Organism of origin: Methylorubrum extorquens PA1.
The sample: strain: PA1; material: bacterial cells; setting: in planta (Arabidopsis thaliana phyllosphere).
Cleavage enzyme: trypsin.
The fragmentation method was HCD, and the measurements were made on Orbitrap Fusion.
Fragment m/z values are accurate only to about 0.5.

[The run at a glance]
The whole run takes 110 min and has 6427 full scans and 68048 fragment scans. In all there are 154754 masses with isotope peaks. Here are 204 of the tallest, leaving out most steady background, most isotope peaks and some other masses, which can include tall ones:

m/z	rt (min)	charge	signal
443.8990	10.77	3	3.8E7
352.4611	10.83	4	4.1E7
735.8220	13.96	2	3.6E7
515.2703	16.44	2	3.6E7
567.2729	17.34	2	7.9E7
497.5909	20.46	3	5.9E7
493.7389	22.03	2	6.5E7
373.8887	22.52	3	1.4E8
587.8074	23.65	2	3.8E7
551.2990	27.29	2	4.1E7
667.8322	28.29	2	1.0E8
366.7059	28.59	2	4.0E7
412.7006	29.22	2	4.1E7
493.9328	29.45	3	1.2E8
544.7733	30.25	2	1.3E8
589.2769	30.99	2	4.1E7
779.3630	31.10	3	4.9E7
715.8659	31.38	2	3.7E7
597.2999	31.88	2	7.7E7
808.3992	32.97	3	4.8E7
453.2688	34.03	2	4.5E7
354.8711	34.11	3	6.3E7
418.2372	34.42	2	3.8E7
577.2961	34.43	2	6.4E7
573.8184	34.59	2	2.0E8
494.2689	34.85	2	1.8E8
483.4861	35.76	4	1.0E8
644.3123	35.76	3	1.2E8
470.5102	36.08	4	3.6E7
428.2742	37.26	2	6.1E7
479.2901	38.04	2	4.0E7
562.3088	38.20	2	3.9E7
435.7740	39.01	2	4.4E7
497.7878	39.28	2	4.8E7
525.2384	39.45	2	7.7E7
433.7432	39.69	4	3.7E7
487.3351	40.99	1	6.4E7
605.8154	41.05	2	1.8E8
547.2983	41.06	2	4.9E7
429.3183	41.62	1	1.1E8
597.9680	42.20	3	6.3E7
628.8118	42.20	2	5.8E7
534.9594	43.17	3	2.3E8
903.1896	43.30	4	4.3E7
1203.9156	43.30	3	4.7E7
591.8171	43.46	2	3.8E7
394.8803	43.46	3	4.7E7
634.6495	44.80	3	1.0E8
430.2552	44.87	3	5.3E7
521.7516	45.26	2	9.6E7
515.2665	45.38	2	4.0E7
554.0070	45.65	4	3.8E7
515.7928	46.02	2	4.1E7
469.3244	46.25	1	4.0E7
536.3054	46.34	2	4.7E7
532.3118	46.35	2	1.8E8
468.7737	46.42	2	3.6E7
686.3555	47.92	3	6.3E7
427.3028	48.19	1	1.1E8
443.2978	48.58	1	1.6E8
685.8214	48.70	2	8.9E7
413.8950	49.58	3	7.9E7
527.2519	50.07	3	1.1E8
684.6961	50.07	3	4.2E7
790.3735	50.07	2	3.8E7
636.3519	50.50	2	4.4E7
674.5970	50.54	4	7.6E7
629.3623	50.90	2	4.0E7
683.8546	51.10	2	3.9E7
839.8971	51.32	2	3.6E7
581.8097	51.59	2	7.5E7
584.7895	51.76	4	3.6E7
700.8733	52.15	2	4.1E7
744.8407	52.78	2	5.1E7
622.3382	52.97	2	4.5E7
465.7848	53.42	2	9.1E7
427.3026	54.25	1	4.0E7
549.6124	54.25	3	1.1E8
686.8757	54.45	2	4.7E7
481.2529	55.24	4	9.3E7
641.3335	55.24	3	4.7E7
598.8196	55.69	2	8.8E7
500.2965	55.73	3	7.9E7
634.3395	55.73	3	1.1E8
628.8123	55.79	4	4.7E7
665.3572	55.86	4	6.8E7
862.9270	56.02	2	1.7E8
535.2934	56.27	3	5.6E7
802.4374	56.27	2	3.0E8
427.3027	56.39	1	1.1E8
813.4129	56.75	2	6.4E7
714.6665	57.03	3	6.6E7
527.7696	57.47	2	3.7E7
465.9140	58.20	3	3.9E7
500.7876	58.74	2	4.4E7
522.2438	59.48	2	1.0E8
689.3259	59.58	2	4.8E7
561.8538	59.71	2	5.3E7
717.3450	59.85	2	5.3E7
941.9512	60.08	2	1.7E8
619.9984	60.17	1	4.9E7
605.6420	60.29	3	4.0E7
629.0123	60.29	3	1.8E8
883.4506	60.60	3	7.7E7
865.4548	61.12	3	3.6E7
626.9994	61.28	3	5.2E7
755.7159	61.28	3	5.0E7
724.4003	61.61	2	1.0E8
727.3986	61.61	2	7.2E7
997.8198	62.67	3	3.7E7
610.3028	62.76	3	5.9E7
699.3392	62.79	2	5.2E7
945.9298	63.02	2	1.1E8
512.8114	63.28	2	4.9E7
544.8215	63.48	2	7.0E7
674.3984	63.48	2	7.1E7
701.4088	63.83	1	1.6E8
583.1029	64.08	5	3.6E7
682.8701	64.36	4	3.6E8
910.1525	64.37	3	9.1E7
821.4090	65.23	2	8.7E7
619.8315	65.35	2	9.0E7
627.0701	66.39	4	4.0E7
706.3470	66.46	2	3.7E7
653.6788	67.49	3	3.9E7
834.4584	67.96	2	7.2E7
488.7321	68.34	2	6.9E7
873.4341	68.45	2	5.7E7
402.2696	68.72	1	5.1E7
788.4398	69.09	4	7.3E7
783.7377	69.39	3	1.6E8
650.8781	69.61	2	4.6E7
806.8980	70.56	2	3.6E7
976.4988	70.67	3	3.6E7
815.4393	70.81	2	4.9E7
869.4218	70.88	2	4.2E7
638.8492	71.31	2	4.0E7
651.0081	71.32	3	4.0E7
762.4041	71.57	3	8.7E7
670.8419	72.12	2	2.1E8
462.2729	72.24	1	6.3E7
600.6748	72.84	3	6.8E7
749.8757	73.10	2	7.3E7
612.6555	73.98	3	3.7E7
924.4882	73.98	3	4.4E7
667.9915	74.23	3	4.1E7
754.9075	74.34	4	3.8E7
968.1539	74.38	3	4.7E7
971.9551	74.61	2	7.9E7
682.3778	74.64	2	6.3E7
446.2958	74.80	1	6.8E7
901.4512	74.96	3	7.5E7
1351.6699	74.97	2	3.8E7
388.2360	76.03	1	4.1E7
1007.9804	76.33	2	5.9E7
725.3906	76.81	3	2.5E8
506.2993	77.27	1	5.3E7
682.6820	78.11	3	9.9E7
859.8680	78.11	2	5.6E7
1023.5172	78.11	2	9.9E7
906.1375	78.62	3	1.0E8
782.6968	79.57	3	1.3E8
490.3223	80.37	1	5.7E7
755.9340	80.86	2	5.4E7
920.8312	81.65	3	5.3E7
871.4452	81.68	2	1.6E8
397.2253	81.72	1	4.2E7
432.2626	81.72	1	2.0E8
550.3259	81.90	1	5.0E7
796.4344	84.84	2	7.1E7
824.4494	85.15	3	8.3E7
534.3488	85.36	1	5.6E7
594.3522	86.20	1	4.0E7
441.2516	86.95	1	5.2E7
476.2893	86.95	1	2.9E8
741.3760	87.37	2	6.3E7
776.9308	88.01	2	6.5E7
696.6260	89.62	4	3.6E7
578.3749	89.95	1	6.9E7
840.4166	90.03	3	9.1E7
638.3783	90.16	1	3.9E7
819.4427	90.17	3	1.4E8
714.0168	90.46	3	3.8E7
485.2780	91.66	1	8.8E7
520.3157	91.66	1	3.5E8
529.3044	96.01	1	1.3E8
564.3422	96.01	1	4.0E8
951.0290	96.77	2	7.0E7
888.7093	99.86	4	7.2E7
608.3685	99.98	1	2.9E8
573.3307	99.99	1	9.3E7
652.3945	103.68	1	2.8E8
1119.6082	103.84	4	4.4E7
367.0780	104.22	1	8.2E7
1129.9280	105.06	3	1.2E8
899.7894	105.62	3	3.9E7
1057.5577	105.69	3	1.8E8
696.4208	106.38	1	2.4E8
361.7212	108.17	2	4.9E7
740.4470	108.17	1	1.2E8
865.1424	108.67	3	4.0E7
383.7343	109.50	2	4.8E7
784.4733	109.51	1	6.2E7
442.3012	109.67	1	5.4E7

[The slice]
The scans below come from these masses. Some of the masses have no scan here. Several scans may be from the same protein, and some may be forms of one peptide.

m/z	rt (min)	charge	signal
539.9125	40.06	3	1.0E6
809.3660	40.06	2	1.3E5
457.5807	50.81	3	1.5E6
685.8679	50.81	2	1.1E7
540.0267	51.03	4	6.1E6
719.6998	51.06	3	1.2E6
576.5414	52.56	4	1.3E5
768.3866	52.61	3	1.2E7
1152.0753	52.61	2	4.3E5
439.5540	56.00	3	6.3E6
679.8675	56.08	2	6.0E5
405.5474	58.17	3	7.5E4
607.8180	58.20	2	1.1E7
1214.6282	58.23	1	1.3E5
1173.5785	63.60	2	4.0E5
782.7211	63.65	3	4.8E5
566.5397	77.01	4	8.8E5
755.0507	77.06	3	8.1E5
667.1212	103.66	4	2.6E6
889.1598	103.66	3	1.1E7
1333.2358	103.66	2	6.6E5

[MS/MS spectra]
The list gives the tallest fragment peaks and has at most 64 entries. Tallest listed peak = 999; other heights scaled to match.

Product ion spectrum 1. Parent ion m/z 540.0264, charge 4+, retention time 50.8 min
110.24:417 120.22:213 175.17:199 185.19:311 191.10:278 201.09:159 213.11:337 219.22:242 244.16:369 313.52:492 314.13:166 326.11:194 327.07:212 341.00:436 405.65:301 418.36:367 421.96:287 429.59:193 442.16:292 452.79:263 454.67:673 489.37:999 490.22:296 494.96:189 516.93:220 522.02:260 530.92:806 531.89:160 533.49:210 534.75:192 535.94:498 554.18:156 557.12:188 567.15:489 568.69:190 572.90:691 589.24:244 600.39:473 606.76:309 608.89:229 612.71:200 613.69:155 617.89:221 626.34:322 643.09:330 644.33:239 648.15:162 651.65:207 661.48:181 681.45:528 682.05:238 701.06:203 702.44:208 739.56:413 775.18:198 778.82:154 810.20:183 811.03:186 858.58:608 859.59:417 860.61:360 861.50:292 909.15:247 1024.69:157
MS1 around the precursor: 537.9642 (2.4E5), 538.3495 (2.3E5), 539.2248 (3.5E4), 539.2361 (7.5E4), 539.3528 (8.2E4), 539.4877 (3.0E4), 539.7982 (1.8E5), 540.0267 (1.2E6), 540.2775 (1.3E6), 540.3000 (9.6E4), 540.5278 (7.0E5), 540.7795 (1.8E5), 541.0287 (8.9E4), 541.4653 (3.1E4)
Match: PDQTPASVHAETLALHAGWR (high, 99%)
Fragment annotation:
* 110.24 = imm H
* 175.17 = y1
* 185.19 = a2
* 213.11 = b2
* 341.00 = b3
* 418.36 = y3
* 442.16 = b4
* 454.67 = y12+++
* 489.37 = y4
* 490.22 = y4 13C
* 516.93 = y14+++
* 535.94 = p-H2O++++
* 557.12 = b16+++
* 567.15 = b11++
* 572.90 = y16+++
* 606.76 = y17+++
* 608.89 = b12-H2O++
* 612.71 = y11++
* 617.89 = b12++
* 626.34 = y5
* 681.45 = y12++
* 701.06 = b14-H2O++
* 739.56 = y6
* 810.20 = y15++
* 858.58 = y16++
* 909.15 = y17++
* 1024.69 = y9

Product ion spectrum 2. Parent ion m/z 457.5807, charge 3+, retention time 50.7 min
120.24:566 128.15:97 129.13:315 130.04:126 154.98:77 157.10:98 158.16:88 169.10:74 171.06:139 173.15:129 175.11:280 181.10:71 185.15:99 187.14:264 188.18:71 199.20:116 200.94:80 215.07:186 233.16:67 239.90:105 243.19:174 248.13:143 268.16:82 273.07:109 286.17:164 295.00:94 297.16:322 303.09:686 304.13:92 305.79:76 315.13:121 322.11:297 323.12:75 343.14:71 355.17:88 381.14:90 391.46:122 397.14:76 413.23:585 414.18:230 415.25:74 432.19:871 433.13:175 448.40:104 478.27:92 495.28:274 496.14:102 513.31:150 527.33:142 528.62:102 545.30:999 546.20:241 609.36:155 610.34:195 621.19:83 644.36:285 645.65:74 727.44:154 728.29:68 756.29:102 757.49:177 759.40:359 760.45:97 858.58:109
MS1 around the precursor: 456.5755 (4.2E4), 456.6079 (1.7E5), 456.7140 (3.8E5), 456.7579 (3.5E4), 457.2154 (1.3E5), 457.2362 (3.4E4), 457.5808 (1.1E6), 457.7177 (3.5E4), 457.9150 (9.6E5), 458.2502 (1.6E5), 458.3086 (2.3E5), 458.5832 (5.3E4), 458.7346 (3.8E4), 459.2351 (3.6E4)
Match: VTNPTVDVLEQR (high, 99%)
Fragment annotation:
* 157.10 = y1-H2O
* 173.15 = a2
* 175.11 = y1
* 286.17 = y2-NH3
* 297.16 = b3-H2O
* 303.09 = y2
* 315.13 = b3
* 355.17 = b7-H2O++
* 432.19 = y3
* 433.13 = y3 13C
* 495.28 = b5-H2O
* 496.14 = b5-H2O 13C
* 513.31 = b5
* 527.33 = y4-H2O
* 545.30 = y4
* 546.20 = y4 13C
* 644.36 = y5
* 727.44 = b7
* 728.29 = b7 13C
* 759.40 = y6
* 760.45 = y6 13C
* 858.58 = y7

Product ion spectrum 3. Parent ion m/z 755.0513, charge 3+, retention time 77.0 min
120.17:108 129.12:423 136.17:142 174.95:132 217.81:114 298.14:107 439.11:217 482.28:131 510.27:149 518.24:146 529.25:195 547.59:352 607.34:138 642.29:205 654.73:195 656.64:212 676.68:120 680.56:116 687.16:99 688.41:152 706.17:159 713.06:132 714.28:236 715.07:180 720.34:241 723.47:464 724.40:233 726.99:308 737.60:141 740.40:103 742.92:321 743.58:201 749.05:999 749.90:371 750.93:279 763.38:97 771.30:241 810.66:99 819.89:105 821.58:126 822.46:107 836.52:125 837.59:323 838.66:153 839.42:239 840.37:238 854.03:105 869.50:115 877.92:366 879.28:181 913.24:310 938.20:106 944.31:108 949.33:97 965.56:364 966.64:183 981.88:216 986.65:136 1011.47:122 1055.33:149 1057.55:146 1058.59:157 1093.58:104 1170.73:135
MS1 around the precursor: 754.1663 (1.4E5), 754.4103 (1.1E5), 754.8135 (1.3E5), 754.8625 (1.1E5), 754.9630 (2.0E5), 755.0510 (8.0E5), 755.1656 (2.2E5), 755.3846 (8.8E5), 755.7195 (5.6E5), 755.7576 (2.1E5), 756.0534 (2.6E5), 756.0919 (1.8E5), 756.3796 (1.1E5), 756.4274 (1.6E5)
Match: DADHAESLFALKELGNIYTR (high, 99%)
Fragment annotation:
* 120.17 = imm F
* 136.17 = imm Y
* 439.11 = b4
* 482.28 = a5
* 510.27 = b5
* 529.25 = b10++
* 547.59 = y9++
* 713.06 = y12++
* 714.28 = b13++
* 723.47 = y6
* 724.40 = y6 13C
* 749.05 = p-H2O+++
* 836.52 = y7
* 839.42 = b8
* 877.92 = y15++
* 913.24 = y16++ or b17++
* 965.56 = y8
* 966.64 = y8 13C
* 981.88 = y17++
* 1057.55 = b10
* 1093.58 = y9
* 1170.73 = b11

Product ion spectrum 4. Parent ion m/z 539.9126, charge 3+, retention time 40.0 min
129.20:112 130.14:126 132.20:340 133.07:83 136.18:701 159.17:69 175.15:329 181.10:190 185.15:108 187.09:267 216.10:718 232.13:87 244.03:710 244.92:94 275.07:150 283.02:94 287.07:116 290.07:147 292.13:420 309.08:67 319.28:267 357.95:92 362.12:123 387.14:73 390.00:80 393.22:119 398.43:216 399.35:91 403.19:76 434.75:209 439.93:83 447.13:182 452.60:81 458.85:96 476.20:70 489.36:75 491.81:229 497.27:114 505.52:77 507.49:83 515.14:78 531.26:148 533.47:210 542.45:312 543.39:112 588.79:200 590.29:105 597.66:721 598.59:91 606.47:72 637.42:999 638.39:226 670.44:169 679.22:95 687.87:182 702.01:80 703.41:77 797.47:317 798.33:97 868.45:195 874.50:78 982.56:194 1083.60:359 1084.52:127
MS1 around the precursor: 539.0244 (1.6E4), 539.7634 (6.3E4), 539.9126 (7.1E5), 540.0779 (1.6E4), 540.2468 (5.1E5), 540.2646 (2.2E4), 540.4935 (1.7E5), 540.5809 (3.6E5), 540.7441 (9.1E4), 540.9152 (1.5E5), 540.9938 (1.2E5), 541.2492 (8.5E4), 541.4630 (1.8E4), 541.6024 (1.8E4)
Match: GWYQTNAC[Carbamidomethyl]PHLDR (high, 99%)
Fragment annotation:
* 136.18 = imm Y
* 159.17 = imm W
* 175.15 = y1
* 216.10 = a2
* 362.12 = y9+++
* 403.19 = y3
* 434.75 = y7++
* 533.47 = y9-H2O++
* 542.45 = y9++
* 606.47 = y10++
* 637.42 = y5
* 638.39 = y5 13C
* 687.87 = y11++
* 797.47 = y6
* 798.33 = y6 13C
* 868.45 = y7
* 982.56 = y8
* 1083.60 = y9
* 1084.52 = y9 13C

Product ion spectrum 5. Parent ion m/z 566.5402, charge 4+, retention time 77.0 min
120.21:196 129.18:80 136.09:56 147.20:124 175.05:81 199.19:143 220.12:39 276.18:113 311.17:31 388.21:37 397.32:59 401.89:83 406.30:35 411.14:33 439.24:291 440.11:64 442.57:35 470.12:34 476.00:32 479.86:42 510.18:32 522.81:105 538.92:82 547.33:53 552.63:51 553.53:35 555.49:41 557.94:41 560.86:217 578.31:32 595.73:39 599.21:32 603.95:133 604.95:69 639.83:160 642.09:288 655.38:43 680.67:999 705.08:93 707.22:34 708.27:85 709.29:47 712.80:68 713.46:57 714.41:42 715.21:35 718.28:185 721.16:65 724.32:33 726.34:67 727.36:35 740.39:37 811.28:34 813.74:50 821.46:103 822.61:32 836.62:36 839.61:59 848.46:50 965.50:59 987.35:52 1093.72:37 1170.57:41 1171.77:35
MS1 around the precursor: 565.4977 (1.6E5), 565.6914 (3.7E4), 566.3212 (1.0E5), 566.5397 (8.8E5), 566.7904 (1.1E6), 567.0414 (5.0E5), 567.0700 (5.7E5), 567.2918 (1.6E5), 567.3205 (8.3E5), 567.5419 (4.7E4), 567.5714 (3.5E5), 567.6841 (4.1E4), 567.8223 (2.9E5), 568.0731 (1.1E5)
The same neutral mass as scan 3, in a different charge state and at about the same time. Recurring here: that scan's b5, b11, y7, y8, y9 and y9++.
Match: DADHAESLFALKELGNIYTR (high, 99%)
Fragment annotation:
* 120.21 = imm F
* 136.09 = imm Y
* 175.05 = y1
* 276.18 = y2
* 439.24 = y3 or b4
* 510.18 = b5
* 547.33 = y9++
* 603.95 = y10++
* 639.83 = y11++
* 708.27 = b7-H2O
* 709.29 = b7-H2O 13C
* 726.34 = b7
* 727.36 = b7 13C
* 821.46 = b8-H2O
* 822.61 = b8-H2O 13C
* 836.62 = y7
* 965.50 = y8
* 1093.72 = y9
* 1170.57 = b11
* 1171.77 = b11 13C

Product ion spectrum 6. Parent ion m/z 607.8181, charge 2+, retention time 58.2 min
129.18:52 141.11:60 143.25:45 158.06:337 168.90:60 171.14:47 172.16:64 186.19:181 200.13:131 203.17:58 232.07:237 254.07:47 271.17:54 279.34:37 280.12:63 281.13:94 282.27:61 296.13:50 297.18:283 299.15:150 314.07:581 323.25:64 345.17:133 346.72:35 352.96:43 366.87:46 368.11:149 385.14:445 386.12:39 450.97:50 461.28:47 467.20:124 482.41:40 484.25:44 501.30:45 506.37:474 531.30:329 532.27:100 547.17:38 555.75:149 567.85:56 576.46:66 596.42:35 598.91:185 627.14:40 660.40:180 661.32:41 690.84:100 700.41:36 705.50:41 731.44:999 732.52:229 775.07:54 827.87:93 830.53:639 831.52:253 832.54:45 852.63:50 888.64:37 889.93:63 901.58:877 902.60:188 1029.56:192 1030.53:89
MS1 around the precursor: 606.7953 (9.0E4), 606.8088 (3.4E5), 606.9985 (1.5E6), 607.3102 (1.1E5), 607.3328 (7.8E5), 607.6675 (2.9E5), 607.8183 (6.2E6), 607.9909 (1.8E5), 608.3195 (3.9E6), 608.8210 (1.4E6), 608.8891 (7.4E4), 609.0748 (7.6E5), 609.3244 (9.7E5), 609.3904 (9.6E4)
Match: NAQAVAEWLGR (high, 99%)
Fragment annotation:
* 158.06 = a2
* 186.19 = b2
* 232.07 = y2
* 296.13 = b3-H2O
* 297.18 = b3-NH3
* 314.07 = b3
* 345.17 = y3
* 368.11 = b4-NH3
* 385.14 = b4
* 386.12 = b4 13C
* 467.20 = b5-NH3
* 484.25 = b5
* 506.37 = y9-H2O++
* 531.30 = y4
* 532.27 = y4 13C
* 598.91 = p-H2O++
* 660.40 = y5
* 661.32 = y5 13C
* 731.44 = y6
* 732.52 = y6 13C
* 830.53 = y7
* 831.52 = y7 13C
* 901.58 = y8
* 902.60 = y8 13C
* 1029.56 = y9
* 1030.53 = y9 13C

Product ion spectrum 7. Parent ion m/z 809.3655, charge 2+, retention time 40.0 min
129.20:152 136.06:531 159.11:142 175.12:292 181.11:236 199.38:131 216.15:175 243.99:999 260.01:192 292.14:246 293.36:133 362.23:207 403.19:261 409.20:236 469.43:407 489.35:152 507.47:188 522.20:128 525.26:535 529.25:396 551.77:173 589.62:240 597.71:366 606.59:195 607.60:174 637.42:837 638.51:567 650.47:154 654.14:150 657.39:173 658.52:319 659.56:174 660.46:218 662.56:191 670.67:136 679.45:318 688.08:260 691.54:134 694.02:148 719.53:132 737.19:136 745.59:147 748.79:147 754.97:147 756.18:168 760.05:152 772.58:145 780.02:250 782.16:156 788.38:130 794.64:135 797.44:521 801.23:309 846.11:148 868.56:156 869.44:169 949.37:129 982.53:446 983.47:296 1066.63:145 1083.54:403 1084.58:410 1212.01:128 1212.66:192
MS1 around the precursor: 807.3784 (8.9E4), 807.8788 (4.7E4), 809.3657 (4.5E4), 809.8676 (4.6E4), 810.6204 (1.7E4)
Same neutral mass as scan 4, in a different charge state and at about the same time. The peaks in common include that scan's y3, y5, y6, y7, y8, y9, y10++ and y11++.
Match: GWYQTNAC[Carbamidomethyl]PHLDR (high, 99%)
Fragment annotation:
* 136.06 = imm Y
* 159.11 = imm W
* 175.12 = y1
* 216.15 = a2
* 243.99 = b2
* 403.19 = y3
* 606.59 = y10++
* 637.42 = y5
* 688.08 = y11++
* 797.44 = y6
* 801.23 = p-NH3++
* 868.56 = y7
* 982.53 = y8
* 983.47 = y8 13C
* 1083.54 = y9

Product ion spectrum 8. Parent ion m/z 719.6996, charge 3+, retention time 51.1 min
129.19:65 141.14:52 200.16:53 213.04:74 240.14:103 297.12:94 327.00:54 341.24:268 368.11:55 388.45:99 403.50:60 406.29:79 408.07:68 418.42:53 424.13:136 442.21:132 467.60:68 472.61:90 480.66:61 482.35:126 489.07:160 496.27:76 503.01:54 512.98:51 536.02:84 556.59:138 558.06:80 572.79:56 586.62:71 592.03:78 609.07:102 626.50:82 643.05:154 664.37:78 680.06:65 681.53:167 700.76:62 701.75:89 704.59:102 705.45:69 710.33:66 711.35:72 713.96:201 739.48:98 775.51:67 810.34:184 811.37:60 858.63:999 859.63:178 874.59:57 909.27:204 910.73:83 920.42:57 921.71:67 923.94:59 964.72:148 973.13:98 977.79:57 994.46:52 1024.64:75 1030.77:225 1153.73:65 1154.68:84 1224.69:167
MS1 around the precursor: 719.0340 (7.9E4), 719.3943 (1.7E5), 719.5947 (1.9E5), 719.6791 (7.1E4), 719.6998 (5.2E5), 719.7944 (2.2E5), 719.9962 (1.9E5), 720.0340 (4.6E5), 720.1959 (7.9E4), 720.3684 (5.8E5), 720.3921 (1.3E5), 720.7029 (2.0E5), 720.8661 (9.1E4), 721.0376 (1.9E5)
The same neutral mass as scan 1, at another charge and at about the same time. Shared peaks include scan 1's y3, y4, y5, y6, y9, y12++, y16++ and y17++.
Match: PDQTPASVHAETLALHAGWR (high, 99%)
Fragment annotation:
* 213.04 = b2
* 341.24 = b3
* 418.42 = y3
* 424.13 = b4-H2O
* 442.21 = b4
* 489.07 = y4
* 503.01 = b10++
* 512.98 = y9++
* 609.07 = b12-H2O++
* 626.50 = y5
* 681.53 = y12++
* 713.96 = p-H2O+++
* 739.48 = y6
* 810.34 = y7 or y15++
* 858.63 = y16++
* 909.27 = y17++
* 973.13 = y18++
* 1024.64 = y9
* 1030.77 = y19++
* 1153.73 = y10
* 1224.69 = y11

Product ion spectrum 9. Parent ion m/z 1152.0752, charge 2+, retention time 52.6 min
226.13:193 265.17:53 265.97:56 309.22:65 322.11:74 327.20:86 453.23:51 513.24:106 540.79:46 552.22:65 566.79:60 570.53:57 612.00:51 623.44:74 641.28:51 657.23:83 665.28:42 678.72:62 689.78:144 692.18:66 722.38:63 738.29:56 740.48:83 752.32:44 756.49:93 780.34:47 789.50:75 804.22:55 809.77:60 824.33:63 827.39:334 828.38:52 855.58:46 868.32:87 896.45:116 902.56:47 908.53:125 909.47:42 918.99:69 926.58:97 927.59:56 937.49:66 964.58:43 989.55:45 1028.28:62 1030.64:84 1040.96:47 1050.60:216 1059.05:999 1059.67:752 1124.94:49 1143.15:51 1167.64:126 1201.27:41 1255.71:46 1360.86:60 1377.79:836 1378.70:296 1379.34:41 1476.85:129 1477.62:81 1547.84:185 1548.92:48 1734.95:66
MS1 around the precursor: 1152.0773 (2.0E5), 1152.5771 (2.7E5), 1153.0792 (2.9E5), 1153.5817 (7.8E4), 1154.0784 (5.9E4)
Match: ADPQTGSVAVPIHQTTSYQFR (high, 99%)
Fragment annotation:
* 322.11 = y2
* 513.24 = b5
* 552.22 = b6-H2O
* 570.53 = b6
* 657.23 = b7
* 689.78 = y11++
* 738.29 = b8-H2O
* 756.49 = b8
* 827.39 = b9
* 828.38 = b9 13C
* 896.45 = y16++
* 902.56 = y7
* 908.53 = b10-H2O
* 926.58 = b10
* 927.59 = b10 13C
* 1030.64 = y8
* 1059.05 = y19++
* 1143.15 = p-H2O++
* 1167.64 = y9
* 1255.71 = b13-H2O
* 1360.86 = y11-NH3
* 1377.79 = y11
* 1378.70 = y11 13C
* 1476.85 = y12
* 1547.84 = y13
* 1548.92 = y13 13C

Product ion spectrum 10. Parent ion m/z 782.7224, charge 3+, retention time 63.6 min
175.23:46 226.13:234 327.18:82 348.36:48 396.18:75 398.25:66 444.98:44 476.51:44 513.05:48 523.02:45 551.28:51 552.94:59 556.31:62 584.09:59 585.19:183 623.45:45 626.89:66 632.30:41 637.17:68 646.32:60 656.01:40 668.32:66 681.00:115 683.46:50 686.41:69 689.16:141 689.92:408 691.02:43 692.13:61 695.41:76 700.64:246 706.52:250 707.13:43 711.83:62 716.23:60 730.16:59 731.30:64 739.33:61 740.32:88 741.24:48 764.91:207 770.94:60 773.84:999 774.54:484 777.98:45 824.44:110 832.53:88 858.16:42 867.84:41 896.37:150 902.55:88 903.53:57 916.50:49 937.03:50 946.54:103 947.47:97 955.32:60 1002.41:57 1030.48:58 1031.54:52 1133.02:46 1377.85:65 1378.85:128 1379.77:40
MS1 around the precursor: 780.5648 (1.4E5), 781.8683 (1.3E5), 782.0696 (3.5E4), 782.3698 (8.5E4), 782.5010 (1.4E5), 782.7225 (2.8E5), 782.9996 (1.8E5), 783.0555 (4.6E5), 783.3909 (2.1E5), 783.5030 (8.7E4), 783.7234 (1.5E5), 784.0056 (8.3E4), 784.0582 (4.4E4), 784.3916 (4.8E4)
Against scan 9, this peptide measures about 43.01 Da heavier. Recurring here: scan 9's y7, y11 and y16++. Moved by the same mass: that scan's b5 to 556.31.
Match: [Carbamyl]-ADPQTGSVAVPIHQTTSYQFR (fairly high, 85%)
Fragment annotation:
* 175.23 = y1
* 327.18 = b3
* 556.31 = b5
* 700.64 = y5 or b7
* 706.52 = y19+++
* 773.84 = b15++
* 774.54 = y13++
* 896.37 = y16++
* 902.55 = y7
* 903.53 = y7 13C
* 946.54 = y17++
* 1377.85 = y11

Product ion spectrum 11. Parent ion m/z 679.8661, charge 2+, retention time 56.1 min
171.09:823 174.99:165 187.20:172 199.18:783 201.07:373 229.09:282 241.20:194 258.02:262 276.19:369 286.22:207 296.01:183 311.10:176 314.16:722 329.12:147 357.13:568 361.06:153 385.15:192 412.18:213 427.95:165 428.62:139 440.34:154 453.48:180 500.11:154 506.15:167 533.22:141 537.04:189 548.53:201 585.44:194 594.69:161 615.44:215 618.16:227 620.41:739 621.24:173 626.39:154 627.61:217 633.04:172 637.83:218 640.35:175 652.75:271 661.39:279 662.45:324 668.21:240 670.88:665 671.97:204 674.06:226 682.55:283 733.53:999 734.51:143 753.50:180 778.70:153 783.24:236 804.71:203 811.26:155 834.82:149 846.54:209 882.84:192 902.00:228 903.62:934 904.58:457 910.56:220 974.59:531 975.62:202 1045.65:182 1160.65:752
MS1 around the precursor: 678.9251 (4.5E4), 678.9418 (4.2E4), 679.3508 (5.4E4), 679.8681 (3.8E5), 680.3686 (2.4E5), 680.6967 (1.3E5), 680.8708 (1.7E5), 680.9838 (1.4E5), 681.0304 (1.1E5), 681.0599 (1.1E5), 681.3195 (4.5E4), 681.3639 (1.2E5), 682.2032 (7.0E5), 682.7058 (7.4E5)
Match: VVDAAGILSQETR (high, 99%)
Fragment annotation:
* 171.09 = a2
* 199.18 = b2
* 276.19 = y2
* 286.22 = a3
* 314.16 = b3
* 385.15 = b4
* 533.22 = y4
* 620.41 = y5
* 621.24 = y5 13C
* 626.39 = b7
* 670.88 = p-H2O++
* 733.53 = y6
* 734.51 = y6 13C
* 846.54 = y7
* 903.62 = y8
* 904.58 = y8 13C
* 974.59 = y9
* 975.62 = y9 13C
* 1045.65 = y10
* 1160.65 = y11

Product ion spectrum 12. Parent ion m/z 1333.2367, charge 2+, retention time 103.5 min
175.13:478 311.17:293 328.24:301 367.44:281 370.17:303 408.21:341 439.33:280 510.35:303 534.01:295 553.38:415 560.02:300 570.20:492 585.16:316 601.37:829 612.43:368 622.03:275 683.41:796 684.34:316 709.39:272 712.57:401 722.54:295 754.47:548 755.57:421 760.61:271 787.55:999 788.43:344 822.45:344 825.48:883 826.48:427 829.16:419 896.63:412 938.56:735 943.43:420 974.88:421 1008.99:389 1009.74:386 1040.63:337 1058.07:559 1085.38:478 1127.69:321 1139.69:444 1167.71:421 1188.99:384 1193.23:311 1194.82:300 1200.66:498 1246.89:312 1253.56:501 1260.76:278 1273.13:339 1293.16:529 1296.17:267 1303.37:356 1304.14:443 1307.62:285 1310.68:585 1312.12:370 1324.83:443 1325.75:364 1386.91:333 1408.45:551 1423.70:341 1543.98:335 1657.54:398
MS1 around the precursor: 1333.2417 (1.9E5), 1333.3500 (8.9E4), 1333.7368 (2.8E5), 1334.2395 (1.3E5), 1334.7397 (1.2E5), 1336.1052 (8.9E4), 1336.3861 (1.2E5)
Match: LAALEGGAAALALASGQAASALSVQNLAR (fairly high, 90%)
Fragment annotation:
* 175.13 = y1
* 601.37 = y5
* 612.43 = b7
* 683.41 = b8
* 684.34 = b8 13C
* 754.47 = b9
* 787.55 = y7
* 788.43 = y7 13C
* 825.48 = b10
* 826.48 = b10 13C
* 829.16 = y17++
* 938.56 = b11
* 1009.74 = b12
* 1200.66 = y12
* 1543.98 = y16

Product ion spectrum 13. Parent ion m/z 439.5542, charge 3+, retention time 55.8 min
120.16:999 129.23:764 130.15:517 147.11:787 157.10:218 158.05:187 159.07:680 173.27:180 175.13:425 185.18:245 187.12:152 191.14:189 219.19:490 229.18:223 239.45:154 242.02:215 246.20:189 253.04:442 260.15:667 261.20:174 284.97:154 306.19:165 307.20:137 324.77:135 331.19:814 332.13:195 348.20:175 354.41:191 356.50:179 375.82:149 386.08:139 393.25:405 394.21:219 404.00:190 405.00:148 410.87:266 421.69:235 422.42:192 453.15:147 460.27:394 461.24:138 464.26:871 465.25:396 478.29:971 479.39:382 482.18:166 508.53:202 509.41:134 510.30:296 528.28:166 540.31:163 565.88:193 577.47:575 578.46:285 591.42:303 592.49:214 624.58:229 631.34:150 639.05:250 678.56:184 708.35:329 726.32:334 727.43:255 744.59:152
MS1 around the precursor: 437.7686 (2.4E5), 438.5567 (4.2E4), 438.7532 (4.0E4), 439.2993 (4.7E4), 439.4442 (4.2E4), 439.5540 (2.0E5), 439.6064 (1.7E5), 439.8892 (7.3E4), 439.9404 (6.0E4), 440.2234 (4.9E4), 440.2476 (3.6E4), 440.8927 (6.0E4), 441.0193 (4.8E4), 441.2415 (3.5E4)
Match: DADHAESLFALK (high, 99%)
Fragment annotation:
* 120.16 = imm F
* 147.11 = y1
* 159.07 = a2
* 187.12 = b2
* 260.15 = y2
* 331.19 = y3
* 460.27 = y4-H2O
* 478.29 = y4
* 479.39 = y4 13C
* 482.18 = a5
* 508.53 = y9++
* 565.88 = y10++
* 591.42 = y5
* 726.32 = b7

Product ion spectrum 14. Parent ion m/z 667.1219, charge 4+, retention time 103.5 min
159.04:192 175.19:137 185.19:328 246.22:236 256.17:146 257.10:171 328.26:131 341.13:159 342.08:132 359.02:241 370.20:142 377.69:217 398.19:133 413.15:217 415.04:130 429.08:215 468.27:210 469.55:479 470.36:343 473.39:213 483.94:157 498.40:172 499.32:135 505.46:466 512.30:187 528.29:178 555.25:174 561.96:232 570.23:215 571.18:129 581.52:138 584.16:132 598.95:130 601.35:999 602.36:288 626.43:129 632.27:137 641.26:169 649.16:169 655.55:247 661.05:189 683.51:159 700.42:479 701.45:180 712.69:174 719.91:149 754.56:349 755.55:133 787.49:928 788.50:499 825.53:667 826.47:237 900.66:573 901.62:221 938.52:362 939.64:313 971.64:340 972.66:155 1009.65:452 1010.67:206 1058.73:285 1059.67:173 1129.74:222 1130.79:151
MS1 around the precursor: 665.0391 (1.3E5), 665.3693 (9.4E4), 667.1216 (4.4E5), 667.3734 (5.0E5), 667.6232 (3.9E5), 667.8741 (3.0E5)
The same neutral mass as scan 12, in a different charge state and at about the same time. Shared peaks include that scan's b8, b9, b10, b11, b12, y1, y5 and y7.
Match: LAALEGGAAALALASGQAASALSVQNLAR (high, 99%)
Fragment annotation:
* 175.19 = y1
* 185.19 = b2
* 246.22 = y2
* 256.17 = b3
* 473.39 = y4
* 498.40 = b5
* 505.46 = b12++
* 555.25 = b6
* 601.35 = y5
* 602.36 = y5 13C
* 641.26 = b15++
* 683.51 = b8
* 700.42 = y6
* 701.45 = y6 13C
* 754.56 = b9
* 755.55 = b9 13C
* 787.49 = y7
* 788.50 = y7 13C
* 825.53 = b10
* 826.47 = b10 13C
* 900.66 = y8
* 901.62 = y8 13C
* 938.52 = b11
* 971.64 = y9
* 972.66 = y9 13C
* 1009.65 = b12
* 1010.67 = b12 13C
* 1058.73 = y10
* 1059.67 = y10 13C
* 1129.74 = y11
* 1130.79 = y11 13C

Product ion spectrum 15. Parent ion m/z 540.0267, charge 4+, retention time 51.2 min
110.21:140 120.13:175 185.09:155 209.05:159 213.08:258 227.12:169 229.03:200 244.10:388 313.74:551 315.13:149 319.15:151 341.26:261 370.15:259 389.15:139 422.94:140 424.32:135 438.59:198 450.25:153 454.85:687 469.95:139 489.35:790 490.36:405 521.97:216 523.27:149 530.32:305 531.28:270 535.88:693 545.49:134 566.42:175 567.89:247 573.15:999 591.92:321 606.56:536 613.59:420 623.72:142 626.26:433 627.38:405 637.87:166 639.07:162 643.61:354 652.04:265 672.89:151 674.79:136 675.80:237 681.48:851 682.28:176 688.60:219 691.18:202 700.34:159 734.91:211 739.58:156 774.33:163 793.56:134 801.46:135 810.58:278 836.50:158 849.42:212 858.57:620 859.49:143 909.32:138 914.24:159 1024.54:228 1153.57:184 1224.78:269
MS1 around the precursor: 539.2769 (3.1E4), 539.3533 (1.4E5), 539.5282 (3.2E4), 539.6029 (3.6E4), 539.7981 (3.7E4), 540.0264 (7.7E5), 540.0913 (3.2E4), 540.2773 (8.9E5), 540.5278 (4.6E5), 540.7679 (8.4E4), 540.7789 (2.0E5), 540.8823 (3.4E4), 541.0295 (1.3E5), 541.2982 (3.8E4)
The same neutral mass as scan 8, in a different charge state and at about the same time. Shared peaks include that scan's y5, y6, y9, y10, y11, y12++, y16++ and y17++.
Match: PDQTPASVHAETLALHAGWR (high, 99%)
Fragment annotation:
* 110.21 = imm H
* 185.09 = a2
* 213.08 = b2
* 313.74 = y5++
* 341.26 = b3
* 424.32 = b4-H2O
* 454.85 = y12+++
* 489.35 = y4
* 535.88 = p-H2O++++
* 606.56 = y17+++
* 626.26 = y5
* 681.48 = y12++
* 739.58 = y6
* 810.58 = y7
* 858.57 = y16++
* 909.32 = y17++
* 1024.54 = y9
* 1153.57 = y10
* 1224.78 = y11

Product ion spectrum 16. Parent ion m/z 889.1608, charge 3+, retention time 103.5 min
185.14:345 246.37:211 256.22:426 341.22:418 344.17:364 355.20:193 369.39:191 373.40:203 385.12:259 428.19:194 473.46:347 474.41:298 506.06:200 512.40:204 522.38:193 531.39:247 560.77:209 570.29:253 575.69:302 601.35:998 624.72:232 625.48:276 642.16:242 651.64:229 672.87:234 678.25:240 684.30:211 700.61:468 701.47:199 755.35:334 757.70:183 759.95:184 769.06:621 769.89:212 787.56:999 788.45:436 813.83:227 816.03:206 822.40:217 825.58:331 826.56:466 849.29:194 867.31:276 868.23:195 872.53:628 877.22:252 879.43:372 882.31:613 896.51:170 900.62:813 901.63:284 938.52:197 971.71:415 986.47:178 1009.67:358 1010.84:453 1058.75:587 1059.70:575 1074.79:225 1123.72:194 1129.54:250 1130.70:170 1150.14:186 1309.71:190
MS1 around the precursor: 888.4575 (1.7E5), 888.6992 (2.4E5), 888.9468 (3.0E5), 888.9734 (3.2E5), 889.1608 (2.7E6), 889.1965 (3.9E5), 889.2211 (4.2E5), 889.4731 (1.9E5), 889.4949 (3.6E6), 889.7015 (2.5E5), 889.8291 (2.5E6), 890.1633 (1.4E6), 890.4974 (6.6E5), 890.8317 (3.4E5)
The same neutral mass as scan 12, at another charge and at about the same time. The peaks in common include scan 12's b10, b11, b12, y5 and y7.
Match: LAALEGGAAALALASGQAASALSVQNLAR (high, 99%)
Fragment annotation:
* 185.14 = b2
* 246.37 = y2
* 256.22 = b3
* 369.39 = b4
* 473.46 = y4
* 601.35 = y5
* 700.61 = y6
* 701.47 = y6 13C
* 769.06 = b18++
* 787.56 = y7
* 788.45 = y7 13C
* 825.58 = b10
* 900.62 = y8
* 901.63 = y8 13C
* 938.52 = b11
* 971.71 = y9
* 1009.67 = b12
* 1058.75 = y10

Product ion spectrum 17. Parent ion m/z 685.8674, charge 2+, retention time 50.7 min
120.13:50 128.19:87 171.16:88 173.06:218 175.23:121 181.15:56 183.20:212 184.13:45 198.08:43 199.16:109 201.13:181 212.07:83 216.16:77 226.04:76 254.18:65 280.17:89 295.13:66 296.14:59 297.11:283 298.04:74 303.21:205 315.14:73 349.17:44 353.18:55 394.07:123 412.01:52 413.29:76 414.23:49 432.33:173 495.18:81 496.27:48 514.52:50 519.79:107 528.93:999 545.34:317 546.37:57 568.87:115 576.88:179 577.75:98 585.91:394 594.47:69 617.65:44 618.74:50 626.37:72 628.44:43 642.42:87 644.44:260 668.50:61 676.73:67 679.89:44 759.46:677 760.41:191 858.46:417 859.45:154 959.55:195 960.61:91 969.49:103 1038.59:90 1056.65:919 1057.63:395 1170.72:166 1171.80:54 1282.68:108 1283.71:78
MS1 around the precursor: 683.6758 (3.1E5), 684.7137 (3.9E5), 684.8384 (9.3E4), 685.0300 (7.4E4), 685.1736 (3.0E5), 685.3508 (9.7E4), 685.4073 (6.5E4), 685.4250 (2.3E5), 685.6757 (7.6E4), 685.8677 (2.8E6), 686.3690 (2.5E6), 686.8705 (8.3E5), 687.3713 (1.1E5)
Same neutral mass as scan 2, at another charge and at about the same time. The peaks in common include that scan's b3, y1, y2, y3, y4, y5, y6 and y7.
Match: VTNPTVDVLEQR (high, 99%)
Fragment annotation:
* 173.06 = a2
* 175.23 = y1
* 183.20 = b2-H2O
* 201.13 = b2
* 297.11 = b3-H2O
* 303.21 = y2
* 315.14 = b3
* 432.33 = y3
* 495.18 = b5-H2O
* 519.79 = y9-H2O++
* 528.93 = y9++
* 545.34 = y4
* 546.37 = y4 13C
* 576.88 = y10-H2O++
* 585.91 = y10++
* 594.47 = b6-H2O
* 626.37 = y5-H2O
* 644.44 = y5
* 759.46 = y6
* 760.41 = y6 13C
* 858.46 = y7
* 859.45 = y7 13C
* 959.55 = y8
* 960.61 = y8 13C
* 1038.59 = y9-H2O
* 1056.65 = y9
* 1057.63 = y9 13C
* 1170.72 = y10
* 1171.80 = y10 13C

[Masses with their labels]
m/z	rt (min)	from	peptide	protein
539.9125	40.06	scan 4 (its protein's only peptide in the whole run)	GWYQTNAC[Carbamidomethyl]PHLDR	Uncharacterized protein (A0A1S1P1P1) (rests on one peptide)
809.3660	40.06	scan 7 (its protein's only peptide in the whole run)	GWYQTNAC[Carbamidomethyl]PHLDR	Uncharacterized protein (A0A1S1P1P1) (rests on one peptide)
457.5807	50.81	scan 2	VTNPTVDVLEQR	O-acetylhomoserine/O-acetylserine sulfhydrylase (B7KWB7)
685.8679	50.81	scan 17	VTNPTVDVLEQR	O-acetylhomoserine/O-acetylserine sulfhydrylase (B7KWB7)
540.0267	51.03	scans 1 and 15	PDQTPASVHAETLALHAGWR	O-acetylhomoserine/O-acetylserine sulfhydrylase (B7KWB7)
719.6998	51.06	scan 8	PDQTPASVHAETLALHAGWR	O-acetylhomoserine/O-acetylserine sulfhydrylase (B7KWB7)
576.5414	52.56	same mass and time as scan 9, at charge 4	ADPQTGSVAVPIHQTTSYQFR	O-acetylhomoserine/O-acetylserine sulfhydrylase (B7KWB7)
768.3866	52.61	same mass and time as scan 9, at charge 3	ADPQTGSVAVPIHQTTSYQFR	O-acetylhomoserine/O-acetylserine sulfhydrylase (B7KWB7)
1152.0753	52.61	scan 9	ADPQTGSVAVPIHQTTSYQFR	O-acetylhomoserine/O-acetylserine sulfhydrylase (B7KWB7)
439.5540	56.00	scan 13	DADHAESLFALK	O-acetylhomoserine/O-acetylserine sulfhydrylase (B7KWB7)
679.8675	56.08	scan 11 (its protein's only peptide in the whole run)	VVDAAGILSQETR	TPM domain-containing protein (A0AAX3WMJ3) (rests on one peptide)
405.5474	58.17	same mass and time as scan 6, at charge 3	NAQAVAEWLGR	a variant or close relative of O-acetylhomoserine/O-acetylserine sulfhydrylase (B7KWB7)
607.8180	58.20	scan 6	NAQAVAEWLGR	a variant or close relative of O-acetylhomoserine/O-acetylserine sulfhydrylase (B7KWB7)
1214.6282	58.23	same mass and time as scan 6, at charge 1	NAQAVAEWLGR	a variant or close relative of O-acetylhomoserine/O-acetylserine sulfhydrylase (B7KWB7)
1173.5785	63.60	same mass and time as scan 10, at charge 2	[Carbamyl]-ADPQTGSVAVPIHQTTSYQFR	O-acetylhomoserine/O-acetylserine sulfhydrylase (B7KWB7)
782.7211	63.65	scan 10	[Carbamyl]-ADPQTGSVAVPIHQTTSYQFR	O-acetylhomoserine/O-acetylserine sulfhydrylase (B7KWB7)
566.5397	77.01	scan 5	DADHAESLFALKELGNIYTR	O-acetylhomoserine/O-acetylserine sulfhydrylase (B7KWB7)
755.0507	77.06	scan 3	DADHAESLFALKELGNIYTR	O-acetylhomoserine/O-acetylserine sulfhydrylase (B7KWB7)
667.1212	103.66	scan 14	LAALEGGAAALALASGQAASALSVQNLAR	O-acetylhomoserine/O-acetylserine sulfhydrylase (B7KWB7)
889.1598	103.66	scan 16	LAALEGGAAALALASGQAASALSVQNLAR	O-acetylhomoserine/O-acetylserine sulfhydrylase (B7KWB7)
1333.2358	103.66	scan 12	LAALEGGAAALALASGQAASALSVQNLAR	O-acetylhomoserine/O-acetylserine sulfhydrylase (B7KWB7)

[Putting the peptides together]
- Scans 1, 2, 3, 5, 6, 8, 9, 10, 12, 13, 14, 15, 16 and 17: 7 peptides of O-acetylhomoserine/O-acetylserine sulfhydrylase (Mchl_3654, B7KWB7, Methylorubrum extorquens) or of its close relatives.